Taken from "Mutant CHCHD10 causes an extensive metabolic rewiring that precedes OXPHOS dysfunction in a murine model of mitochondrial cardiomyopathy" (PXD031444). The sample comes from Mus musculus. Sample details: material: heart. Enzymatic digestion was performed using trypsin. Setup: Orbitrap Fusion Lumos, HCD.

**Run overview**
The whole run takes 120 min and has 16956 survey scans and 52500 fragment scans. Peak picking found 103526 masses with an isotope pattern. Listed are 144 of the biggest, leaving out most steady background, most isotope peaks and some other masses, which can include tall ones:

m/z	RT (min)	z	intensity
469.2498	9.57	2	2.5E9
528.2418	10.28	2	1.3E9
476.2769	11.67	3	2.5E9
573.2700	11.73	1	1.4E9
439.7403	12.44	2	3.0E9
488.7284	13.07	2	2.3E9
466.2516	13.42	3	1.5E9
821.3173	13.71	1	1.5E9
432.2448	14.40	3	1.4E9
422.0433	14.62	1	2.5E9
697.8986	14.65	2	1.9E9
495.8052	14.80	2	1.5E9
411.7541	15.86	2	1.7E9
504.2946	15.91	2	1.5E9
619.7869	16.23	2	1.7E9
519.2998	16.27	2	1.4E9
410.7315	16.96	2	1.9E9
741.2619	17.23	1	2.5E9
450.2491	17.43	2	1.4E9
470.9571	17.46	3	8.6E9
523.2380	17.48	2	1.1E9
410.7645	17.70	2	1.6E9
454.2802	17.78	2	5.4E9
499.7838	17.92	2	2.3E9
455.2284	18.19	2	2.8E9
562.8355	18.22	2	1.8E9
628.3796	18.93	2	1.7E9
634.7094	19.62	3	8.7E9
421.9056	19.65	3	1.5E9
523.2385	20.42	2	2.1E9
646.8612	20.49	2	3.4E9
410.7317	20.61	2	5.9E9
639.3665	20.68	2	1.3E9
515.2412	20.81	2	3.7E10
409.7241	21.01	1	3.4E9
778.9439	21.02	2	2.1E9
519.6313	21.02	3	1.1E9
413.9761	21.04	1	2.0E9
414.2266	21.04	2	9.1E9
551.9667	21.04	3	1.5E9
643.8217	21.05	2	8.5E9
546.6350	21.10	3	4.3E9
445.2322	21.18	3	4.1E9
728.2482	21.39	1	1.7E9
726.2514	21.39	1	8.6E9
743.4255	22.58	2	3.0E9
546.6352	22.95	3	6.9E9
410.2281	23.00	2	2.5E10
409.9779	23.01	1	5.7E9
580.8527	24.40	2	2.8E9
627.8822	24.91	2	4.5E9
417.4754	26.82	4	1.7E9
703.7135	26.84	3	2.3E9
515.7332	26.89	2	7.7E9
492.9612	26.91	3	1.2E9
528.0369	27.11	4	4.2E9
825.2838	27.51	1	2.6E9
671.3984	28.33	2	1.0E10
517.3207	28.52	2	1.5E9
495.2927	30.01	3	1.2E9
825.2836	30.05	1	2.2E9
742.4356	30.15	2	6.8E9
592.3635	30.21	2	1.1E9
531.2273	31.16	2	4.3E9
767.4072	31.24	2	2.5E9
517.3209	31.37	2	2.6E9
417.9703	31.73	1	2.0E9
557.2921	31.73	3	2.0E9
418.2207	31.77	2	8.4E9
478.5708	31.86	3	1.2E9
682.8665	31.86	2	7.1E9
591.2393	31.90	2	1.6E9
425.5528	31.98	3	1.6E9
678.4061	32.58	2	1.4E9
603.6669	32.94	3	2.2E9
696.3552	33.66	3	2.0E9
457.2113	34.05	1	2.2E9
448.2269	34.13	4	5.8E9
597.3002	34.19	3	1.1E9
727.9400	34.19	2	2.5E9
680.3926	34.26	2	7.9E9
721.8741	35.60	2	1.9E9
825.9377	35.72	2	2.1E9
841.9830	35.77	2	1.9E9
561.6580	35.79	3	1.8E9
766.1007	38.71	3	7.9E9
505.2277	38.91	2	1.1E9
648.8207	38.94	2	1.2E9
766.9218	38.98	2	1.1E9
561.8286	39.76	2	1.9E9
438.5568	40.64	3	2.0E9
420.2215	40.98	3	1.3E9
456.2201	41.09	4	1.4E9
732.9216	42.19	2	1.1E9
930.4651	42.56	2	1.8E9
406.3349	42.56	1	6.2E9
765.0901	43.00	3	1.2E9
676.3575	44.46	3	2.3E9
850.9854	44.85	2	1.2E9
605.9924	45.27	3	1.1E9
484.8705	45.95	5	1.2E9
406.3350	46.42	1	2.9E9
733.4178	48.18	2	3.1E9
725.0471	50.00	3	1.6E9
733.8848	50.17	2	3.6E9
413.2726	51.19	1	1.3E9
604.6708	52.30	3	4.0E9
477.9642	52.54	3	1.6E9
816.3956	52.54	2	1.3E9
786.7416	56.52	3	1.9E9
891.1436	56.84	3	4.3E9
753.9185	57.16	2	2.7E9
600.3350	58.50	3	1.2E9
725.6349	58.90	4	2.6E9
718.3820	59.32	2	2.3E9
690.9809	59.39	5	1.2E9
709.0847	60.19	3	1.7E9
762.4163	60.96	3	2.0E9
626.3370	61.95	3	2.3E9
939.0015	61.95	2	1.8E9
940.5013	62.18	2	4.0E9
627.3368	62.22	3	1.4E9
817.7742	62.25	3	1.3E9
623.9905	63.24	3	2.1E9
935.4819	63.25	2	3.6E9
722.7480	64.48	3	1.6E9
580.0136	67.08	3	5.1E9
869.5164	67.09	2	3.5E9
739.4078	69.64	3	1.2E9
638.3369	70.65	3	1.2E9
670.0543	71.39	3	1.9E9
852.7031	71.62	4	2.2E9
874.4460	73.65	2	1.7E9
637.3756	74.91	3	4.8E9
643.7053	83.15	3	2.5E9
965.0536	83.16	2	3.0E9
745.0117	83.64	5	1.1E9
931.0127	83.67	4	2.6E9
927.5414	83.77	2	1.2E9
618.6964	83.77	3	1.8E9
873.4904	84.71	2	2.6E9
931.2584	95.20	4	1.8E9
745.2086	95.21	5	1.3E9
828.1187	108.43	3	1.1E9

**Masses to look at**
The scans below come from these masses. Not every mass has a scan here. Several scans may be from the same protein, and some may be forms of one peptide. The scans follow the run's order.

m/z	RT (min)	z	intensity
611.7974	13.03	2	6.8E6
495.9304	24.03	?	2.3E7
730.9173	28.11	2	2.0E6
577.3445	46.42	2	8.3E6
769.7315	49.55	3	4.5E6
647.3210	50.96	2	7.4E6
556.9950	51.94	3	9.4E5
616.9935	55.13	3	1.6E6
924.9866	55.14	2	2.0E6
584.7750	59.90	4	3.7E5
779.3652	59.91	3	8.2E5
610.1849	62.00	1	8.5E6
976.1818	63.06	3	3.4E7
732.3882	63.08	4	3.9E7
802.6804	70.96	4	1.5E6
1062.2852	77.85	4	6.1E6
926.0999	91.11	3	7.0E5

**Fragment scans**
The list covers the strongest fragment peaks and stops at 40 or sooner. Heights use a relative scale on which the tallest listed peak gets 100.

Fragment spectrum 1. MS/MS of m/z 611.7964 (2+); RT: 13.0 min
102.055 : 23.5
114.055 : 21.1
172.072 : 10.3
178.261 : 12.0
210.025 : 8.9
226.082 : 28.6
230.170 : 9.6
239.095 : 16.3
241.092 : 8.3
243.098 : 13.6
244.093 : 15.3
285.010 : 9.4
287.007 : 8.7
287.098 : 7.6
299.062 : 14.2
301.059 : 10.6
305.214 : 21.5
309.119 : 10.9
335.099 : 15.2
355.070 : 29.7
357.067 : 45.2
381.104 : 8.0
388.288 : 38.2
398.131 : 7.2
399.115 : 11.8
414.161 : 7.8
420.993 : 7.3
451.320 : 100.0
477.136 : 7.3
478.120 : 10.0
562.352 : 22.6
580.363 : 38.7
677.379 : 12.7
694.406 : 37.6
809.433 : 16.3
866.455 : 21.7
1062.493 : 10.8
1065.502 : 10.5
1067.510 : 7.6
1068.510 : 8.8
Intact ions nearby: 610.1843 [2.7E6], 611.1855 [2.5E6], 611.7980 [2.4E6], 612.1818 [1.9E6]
What it could be: {"[Acetyl]-AENGDNEK[TMTpro]": "secure, 99%"}
From: Lupus La protein homolog (Ssb, P32067)
Annotation: {"102.06": "imm E", "114.06": "b1", "172.07": "int(NG)", "226.08": "int(EN-H2O)", "243.10": "b2", "244.09": "int(EN)", "287.10": "int(NGD)", "305.21": "tag ion", "414.16": "b4", "451.32": "y1", "562.35": "y2-H2O", "580.36": "y2", "677.38": "y3-NH3", "694.41": "y3", "809.43": "y4", "866.46": "y5"}

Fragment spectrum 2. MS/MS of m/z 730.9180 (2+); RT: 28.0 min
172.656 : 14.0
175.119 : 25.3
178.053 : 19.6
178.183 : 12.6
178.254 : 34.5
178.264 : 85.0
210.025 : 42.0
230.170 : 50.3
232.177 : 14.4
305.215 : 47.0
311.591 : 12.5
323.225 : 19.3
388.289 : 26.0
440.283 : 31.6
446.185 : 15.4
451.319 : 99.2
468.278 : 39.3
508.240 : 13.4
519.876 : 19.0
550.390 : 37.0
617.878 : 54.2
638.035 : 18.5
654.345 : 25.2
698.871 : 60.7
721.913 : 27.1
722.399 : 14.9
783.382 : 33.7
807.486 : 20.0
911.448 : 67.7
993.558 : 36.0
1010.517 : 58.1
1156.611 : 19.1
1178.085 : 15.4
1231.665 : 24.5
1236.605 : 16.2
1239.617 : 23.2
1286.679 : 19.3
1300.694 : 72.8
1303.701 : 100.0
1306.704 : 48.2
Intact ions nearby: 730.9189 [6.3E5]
What it could be: {"[TMTpro]-YGEEQVK[TMTpro]": "secure, 98%"}
From: F-BAR domain only protein 2 (Fcho2, Q3UQN2) (or a close relative)
Annotation: {"305.22": "tag ion", "440.28": "a1", "451.32": "y1", "468.28": "b1", "550.39": "y2", "654.35": "b3", "721.91": "precursor-H2O^2", "722.40": "precursor-NH3^2", "783.38": "b4", "807.49": "y4", "911.45": "b5", "993.56": "y6", "1010.52": "b6"}

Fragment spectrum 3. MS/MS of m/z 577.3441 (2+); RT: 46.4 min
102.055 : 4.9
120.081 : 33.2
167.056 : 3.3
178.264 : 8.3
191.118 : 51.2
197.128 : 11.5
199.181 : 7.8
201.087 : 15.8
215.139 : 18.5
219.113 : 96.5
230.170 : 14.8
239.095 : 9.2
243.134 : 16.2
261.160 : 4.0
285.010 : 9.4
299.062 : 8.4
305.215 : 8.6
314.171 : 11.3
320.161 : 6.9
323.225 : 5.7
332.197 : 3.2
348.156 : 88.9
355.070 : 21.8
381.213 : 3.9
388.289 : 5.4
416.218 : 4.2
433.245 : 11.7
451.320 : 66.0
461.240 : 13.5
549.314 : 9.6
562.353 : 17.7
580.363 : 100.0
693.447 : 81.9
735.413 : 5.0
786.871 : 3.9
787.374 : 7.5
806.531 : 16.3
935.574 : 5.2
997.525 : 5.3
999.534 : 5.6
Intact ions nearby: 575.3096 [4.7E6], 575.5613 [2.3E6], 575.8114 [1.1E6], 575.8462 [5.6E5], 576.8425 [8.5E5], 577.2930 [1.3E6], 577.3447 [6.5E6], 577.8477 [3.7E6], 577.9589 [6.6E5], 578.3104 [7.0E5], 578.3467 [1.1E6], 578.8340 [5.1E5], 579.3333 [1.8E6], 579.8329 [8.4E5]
What it could be: {"FAEIIEK[TMTpro]": "secure, 98%"}
From: Cytosol aminopeptidase (Lap3, Q9CPY7)
Annotation: {"102.06": "imm E", "120.08": "imm F", "191.12": "a2", "201.09": "int(AE)", "215.14": "int(EI-CO)", "219.11": "b2", "243.13": "int(EI)", "305.22": "tag ion", "314.17": "int(AEI)", "320.16": "a3", "348.16": "b3", "433.25": "a4", "451.32": "y1", "461.24": "b4", "562.35": "y2-H2O", "580.36": "y2", "693.45": "y3", "806.53": "y4", "935.57": "y5"}

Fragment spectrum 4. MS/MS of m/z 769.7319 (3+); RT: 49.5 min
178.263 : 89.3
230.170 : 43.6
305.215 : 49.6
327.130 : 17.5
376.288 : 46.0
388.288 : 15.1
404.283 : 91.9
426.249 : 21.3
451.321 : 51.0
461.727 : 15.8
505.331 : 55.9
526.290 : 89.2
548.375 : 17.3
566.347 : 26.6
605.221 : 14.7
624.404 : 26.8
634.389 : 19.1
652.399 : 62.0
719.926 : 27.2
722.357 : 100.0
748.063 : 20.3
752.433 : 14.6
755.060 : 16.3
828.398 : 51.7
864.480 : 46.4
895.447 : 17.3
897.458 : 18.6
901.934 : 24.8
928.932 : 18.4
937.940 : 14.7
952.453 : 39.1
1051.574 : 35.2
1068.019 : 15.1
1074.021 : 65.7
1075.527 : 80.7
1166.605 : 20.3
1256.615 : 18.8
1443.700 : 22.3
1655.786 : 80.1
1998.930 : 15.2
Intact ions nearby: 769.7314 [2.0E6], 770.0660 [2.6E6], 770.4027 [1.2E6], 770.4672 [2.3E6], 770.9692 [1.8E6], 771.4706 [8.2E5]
What it could be: {"[TMTpro]-VTFPDNYDAEERDK[TMTpro]": "secure, 99%"}
From: Inactive ADP-ribosyltransferase ARH2 (Adprhl1, Q8BGK2)
Annotation: {"305.22": "tag ion", "327.13": "int(PDN)", "376.29": "a1", "404.28": "b1", "426.25": "y4^2", "451.32": "y1", "505.33": "b2", "526.29": "y6^2", "566.35": "y2", "605.22": "int(PDNYD)", "624.40": "a3", "634.39": "b3-H2O", "652.40": "b3", "722.36": "y9^2", "828.40": "y11^2", "864.48": "b5", "901.93": "y12^2", "928.93": "b13^2", "952.45": "y13^2", "1051.57": "y6", "1166.61": "y7", "1256.62": "b8", "1443.70": "y9", "1655.79": "y11"}

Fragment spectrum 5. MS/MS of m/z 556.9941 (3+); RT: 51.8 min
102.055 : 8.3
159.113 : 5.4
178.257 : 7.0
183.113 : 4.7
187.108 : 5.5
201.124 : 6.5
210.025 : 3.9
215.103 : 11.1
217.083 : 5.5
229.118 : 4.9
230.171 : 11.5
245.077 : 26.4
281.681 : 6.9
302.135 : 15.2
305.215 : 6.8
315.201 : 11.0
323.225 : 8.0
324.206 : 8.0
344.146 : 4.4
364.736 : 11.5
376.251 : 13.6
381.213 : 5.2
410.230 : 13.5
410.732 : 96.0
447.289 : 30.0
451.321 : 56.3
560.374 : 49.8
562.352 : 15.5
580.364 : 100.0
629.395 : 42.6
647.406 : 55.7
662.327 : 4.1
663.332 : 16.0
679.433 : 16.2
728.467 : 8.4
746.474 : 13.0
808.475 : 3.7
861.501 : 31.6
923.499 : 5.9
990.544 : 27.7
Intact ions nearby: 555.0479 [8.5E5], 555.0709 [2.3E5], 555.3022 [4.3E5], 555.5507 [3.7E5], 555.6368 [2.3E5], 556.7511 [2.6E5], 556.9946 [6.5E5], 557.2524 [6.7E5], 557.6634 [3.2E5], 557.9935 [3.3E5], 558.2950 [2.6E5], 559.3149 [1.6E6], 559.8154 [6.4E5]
What it could be: {"[TMTpro]-AALSVDEVEK[TMTpro]": "secure, 99%"}
From: Eukaryotic translation initiation factor 4 gamma 1 (Eif4g1, Q6NZJ6)
Annotation: {"102.06": "imm E", "159.11": "int(SV-CO)", "183.11": "int(LS-H2O)", "187.11": "int(SV)", "201.12": "int(LS)", "215.10": "int(VD)", "217.08": "int(DE-CO)", "229.12": "int(EV)", "245.08": "int(DE)", "281.68": "y2-H2O^2", "302.14": "int(SVD)", "305.22": "tag ion", "344.15": "int(VDE)", "376.25": "b1", "447.29": "b2", "451.32": "y1", "560.37": "b3", "562.35": "y2-H2O", "580.36": "y2", "629.40": "b4-H2O", "647.41": "b4", "679.43": "y3", "728.47": "b5-H2O", "746.47": "b5", "808.48": "y4", "861.50": "b6", "923.50": "y5", "990.54": "b7"}

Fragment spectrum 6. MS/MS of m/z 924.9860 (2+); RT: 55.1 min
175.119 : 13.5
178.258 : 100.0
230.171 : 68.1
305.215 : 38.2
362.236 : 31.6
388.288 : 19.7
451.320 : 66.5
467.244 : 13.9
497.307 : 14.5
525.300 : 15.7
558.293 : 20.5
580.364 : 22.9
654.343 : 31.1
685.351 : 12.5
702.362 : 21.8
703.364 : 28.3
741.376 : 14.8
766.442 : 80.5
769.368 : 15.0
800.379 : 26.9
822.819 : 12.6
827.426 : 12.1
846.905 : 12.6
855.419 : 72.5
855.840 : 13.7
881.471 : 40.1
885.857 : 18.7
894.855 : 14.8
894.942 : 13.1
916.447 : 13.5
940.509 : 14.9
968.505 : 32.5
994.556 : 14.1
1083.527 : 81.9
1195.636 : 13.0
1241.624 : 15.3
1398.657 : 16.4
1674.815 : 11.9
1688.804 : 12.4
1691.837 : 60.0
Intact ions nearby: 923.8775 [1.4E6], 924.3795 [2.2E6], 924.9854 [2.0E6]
What it could be: {"[TMTpro]-GYESNIDWEK[TMTpro]": "secure, 99%"}
From: Aldehyde oxidase 1 (Aox1, O54754)
Annotation: {"305.22": "tag ion", "362.24": "b1", "451.32": "y1", "497.31": "a2", "525.30": "b2", "580.36": "y2", "654.34": "b3", "741.38": "b4", "766.44": "y3", "827.43": "a5", "855.42": "b5", "881.47": "y4", "940.51": "a6", "968.51": "b6", "994.56": "y5", "1083.53": "b7", "1195.64": "y7", "1398.66": "b9"}

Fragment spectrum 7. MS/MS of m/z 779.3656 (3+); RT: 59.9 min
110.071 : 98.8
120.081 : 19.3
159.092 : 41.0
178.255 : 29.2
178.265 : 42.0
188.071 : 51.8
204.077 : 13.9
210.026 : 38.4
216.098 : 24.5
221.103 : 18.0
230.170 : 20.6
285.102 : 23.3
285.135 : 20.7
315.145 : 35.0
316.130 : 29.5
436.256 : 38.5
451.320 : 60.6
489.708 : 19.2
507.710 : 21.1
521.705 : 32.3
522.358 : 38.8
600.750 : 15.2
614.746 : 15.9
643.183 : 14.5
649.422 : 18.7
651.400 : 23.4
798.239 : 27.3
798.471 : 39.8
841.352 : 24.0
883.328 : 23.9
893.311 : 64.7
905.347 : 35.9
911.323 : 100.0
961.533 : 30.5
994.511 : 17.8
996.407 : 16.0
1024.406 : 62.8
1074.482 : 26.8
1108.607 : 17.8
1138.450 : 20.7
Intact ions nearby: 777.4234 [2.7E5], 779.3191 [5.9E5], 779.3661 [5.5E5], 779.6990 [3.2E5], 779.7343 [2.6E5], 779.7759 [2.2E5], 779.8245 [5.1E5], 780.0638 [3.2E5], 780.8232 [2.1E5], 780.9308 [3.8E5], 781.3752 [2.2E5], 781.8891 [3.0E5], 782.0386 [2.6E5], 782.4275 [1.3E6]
What it could be: {"HM[Oxidation]AEYQEHWFYFEAK[TMTpro]": "probable, 85%", "H[Oxidation]MAEYQEHWFYFEAK[TMTpro]": "outside chance, 15%"}
The site of the modification is ambiguous.
From: Inactive ADP-ribosyltransferase ARH2 (Adprhl1, Q8BGK2)
Annotation (best match): {"110.07": "imm H", "120.08": "imm F", "159.09": "imm W", "221.10": "b2-CH4SO", "285.10": "b2", "451.32": "y1", "521.71": "b8^2", "522.36": "y2", "614.75": "b9^2", "651.40": "y3", "798.47": "y4", "841.35": "b7-CH4SO", "905.35": "b7", "961.53": "y5", "1108.61": "y6"}

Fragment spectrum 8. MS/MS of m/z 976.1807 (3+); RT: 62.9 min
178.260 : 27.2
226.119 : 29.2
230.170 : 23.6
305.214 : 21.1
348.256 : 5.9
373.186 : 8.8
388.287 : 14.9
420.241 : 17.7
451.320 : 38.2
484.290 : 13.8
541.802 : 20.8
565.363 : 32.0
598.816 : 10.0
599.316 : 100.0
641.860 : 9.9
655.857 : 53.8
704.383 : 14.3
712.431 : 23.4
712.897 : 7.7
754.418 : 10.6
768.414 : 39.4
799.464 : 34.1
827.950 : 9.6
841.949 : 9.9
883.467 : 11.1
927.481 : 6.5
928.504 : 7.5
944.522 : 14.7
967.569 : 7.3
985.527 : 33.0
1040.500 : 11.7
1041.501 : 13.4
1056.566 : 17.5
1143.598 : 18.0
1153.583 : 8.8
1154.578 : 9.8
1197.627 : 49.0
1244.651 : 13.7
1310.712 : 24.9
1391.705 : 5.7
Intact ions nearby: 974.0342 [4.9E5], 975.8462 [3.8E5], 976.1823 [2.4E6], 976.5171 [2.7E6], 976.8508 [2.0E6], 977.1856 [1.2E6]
What it could be: {"[TMTpro]-DK[TMTpro]DDDLPQFTSAGESFNK[TMTpro]": "secure, 99%"}
From: Cytosol aminopeptidase (Lap3, Q9CPY7)
Annotation: {"226.12": "int(PQ)", "305.21": "tag ion", "373.19": "int(PQF)", "420.24": "b1", "451.32": "y1", "484.29": "b3^2", "541.80": "b4^2", "565.36": "y2", "599.32": "b5^2", "655.86": "b6^2", "704.38": "b7^2", "712.43": "y3", "768.41": "b8^2", "799.46": "y4", "841.95": "b9^2", "883.47": "b10-H2O^2", "927.48": "b11-NH3^2", "928.50": "y5", "967.57": "b3", "985.53": "y6", "1056.57": "y7", "1143.60": "y8", "1197.63": "b5", "1244.65": "y9", "1310.71": "b6", "1391.71": "y10"}

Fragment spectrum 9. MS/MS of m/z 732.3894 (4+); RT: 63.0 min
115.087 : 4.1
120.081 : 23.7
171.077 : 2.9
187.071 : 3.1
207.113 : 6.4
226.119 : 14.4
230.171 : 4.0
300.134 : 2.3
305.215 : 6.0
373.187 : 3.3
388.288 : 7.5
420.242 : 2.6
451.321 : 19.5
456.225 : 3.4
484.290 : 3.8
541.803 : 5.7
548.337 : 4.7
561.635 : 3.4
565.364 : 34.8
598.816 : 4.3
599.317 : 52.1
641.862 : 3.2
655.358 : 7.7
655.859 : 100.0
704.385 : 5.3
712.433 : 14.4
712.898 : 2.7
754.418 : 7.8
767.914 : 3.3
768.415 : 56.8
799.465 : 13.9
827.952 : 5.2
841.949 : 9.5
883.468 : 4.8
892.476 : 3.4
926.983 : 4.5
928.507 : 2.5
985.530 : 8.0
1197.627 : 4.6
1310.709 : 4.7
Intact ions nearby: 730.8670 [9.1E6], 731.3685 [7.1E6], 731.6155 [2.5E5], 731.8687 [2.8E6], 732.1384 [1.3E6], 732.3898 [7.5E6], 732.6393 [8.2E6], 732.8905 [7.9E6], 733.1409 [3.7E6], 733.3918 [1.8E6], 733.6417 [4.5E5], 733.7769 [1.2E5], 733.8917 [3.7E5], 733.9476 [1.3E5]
The same neutral mass as scan 8, at another charge and at about the same time. Recurring here: scan 8's b8^2, b9^2, y1, y2, y3, y4, y5 and y6.
What it could be: {"[TMTpro]-DK[TMTpro]DDDLPQFTSAGESFNK[TMTpro]": "secure, 99%"}
From: Cytosol aminopeptidase (Lap3, Q9CPY7)
Annotation: {"120.08": "imm F", "187.07": "int(GE)", "226.12": "int(PQ)", "305.22": "tag ion", "373.19": "int(PQF)", "420.24": "b1", "451.32": "y1", "484.29": "b3^2", "541.80": "b4^2", "548.34": "y2-NH3", "565.36": "y2", "599.32": "b5^2", "655.86": "b6^2", "704.39": "b7^2", "712.43": "y3", "768.42": "b8^2", "799.47": "y4", "841.95": "b9^2", "883.47": "b10-H2O^2", "892.48": "b10^2", "926.98": "b11-H2O^2", "928.51": "y5", "985.53": "y6", "1197.63": "b5", "1310.71": "b6"}

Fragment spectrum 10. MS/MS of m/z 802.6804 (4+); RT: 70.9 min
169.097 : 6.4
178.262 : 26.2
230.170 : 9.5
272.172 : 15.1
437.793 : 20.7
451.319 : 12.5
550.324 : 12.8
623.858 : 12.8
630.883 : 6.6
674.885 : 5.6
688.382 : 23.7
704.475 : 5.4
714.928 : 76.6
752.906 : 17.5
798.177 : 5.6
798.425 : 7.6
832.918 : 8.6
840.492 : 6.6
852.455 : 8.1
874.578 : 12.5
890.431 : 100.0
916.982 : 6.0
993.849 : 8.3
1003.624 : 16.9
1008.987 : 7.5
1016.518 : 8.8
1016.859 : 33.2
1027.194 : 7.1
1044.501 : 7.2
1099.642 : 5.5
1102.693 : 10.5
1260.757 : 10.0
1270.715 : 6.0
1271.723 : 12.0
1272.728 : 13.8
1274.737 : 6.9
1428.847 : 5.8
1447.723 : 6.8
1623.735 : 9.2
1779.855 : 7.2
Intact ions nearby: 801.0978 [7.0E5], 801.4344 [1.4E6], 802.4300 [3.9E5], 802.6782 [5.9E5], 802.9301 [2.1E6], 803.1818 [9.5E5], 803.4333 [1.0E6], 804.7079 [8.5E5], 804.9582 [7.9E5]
What it could be: {"[TMTpro]-ERPGLIEFEEC[Carbamidomethyl]DPASAVEGIK[TMTpro]PR": "secure, 99%"}
From: F-BAR domain only protein 2 (Fcho2, Q3UQN2)
Annotation: {"169.10": "int(PA)", "272.17": "y2", "437.79": "y5^2", "550.32": "b7^2", "623.86": "b8^2", "630.88": "y9^2", "688.38": "b9^2", "704.48": "y3", "714.93": "y11^2", "752.91": "b10^2", "798.18": "precursor-H2O^4", "798.43": "precursor-NH3^4", "832.92": "b11^2", "840.49": "b5-NH3", "852.46": "y13^2", "874.58": "y5", "890.43": "b12^2", "916.98": "y14^2", "1003.62": "y6", "1008.99": "b15-H2O^2", "1044.50": "b16-H2O^2", "1099.64": "b7", "1102.69": "y7", "1260.76": "y9", "1428.85": "y11", "1779.86": "b12"}

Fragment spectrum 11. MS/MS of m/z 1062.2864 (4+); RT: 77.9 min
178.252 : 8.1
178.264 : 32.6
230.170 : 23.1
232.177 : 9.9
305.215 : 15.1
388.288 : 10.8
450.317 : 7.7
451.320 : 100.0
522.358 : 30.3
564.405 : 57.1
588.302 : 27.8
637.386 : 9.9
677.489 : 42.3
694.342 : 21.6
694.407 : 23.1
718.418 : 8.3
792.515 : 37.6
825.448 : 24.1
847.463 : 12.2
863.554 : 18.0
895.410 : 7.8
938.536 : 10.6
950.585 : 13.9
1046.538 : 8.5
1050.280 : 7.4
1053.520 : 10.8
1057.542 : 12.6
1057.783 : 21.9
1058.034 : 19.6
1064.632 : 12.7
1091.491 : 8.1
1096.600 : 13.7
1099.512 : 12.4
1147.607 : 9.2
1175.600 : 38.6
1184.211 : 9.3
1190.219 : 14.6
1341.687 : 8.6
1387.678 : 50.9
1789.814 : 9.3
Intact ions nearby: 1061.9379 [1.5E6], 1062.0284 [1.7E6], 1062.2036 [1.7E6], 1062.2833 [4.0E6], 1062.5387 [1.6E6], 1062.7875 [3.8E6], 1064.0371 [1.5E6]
What it could be: unknown

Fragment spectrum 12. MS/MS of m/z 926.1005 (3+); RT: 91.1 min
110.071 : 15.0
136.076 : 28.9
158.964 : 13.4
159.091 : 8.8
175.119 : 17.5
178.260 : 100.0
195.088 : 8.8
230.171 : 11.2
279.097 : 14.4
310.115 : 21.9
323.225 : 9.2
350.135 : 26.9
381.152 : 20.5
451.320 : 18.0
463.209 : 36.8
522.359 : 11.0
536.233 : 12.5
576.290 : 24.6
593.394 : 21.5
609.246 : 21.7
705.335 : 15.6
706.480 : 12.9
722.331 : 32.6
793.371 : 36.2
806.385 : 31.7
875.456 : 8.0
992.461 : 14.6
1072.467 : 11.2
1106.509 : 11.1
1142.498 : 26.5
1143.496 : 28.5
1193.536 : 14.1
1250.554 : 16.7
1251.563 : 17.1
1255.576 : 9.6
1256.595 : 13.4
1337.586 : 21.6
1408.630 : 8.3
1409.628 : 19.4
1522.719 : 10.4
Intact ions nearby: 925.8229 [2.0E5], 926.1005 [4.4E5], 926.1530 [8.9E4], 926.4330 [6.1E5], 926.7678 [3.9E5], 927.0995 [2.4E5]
What it could be: {"GHDAPMIAYDALLASGSNWTELC[Carbamidomethyl]QR": "secure, 99%"}
From: Inactive ADP-ribosyltransferase ARH2 (Adprhl1, Q8BGK2)
Annotation: {"110.07": "imm H", "136.08": "imm Y", "159.09": "imm W", "175.12": "y1", "195.09": "b2", "279.10": "int(YD)", "310.12": "b3", "350.14": "int(AYD)", "381.15": "b4", "463.21": "y3", "536.23": "b10^2", "576.29": "y4", "609.25": "b6", "705.34": "y5", "722.33": "b7", "793.37": "b8", "806.39": "y6", "992.46": "y7", "1106.51": "y8", "1142.50": "b11", "1143.50": "b11 isotope", "1193.54": "y9", "1250.55": "y10", "1251.56": "y10 isotope", "1255.58": "b12", "1337.59": "y11", "1408.63": "y12"}

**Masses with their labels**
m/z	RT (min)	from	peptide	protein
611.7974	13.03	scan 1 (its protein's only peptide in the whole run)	[Acetyl]-AENGDNEK[TMTpro]	Ssb (rests on one peptide)
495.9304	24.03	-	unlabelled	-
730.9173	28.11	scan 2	[TMTpro]-YGEEQVK[TMTpro]	Fcho2 (or a close relative)
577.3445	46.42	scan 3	FAEIIEK[TMTpro]	Lap3
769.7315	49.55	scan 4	[TMTpro]-VTFPDNYDAEERDK[TMTpro]	Adprhl1
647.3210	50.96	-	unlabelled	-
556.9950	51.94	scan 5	[TMTpro]-AALSVDEVEK[TMTpro]	Eif4g1
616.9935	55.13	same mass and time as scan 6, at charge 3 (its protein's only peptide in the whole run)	[TMTpro]-GYESNIDWEK[TMTpro]	Aox1 (rests on one peptide)
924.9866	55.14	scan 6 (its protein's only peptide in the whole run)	[TMTpro]-GYESNIDWEK[TMTpro]	Aox1 (rests on one peptide)
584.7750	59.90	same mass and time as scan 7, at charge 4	HM[Oxidation]AEYQEHWFYFEAK[TMTpro] (site uncertain)	Adprhl1
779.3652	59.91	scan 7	HM[Oxidation]AEYQEHWFYFEAK[TMTpro] (site uncertain)	Adprhl1
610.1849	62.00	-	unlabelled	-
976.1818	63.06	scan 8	[TMTpro]-DK[TMTpro]DDDLPQFTSAGESFNK[TMTpro]	Lap3
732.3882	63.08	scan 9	[TMTpro]-DK[TMTpro]DDDLPQFTSAGESFNK[TMTpro]	Lap3
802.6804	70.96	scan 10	[TMTpro]-ERPGLIEFEEC[Carbamidomethyl]DPASAVEGIK[TMTpro]PR	Fcho2
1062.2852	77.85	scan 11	unlabelled	-
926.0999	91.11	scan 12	GHDAPMIAYDALLASGSNWTELC[Carbamidomethyl]QR	Adprhl1

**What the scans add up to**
- Scans 2 and 10: 2 peptides of F-BAR domain only protein 2 (Fcho2, Q3UQN2). These scans cover residues 104-110 and 263-285 of its 809 residues. 1 of the peptides could also come from a close relative.
- Scans 3, 8 and 9: 2 peptides of Cytosol aminopeptidase (Lap3, Q9CPY7). These scans cover residues 44-61 and 215-221 of its 519 residues.
- Scans 4, 7 and 12: 3 peptides of Inactive ADP-ribosyltransferase ARH2 (Adprhl1, Q8BGK2). These scans cover residues 212-226, 244-257 and 272-296 of its 353 residues.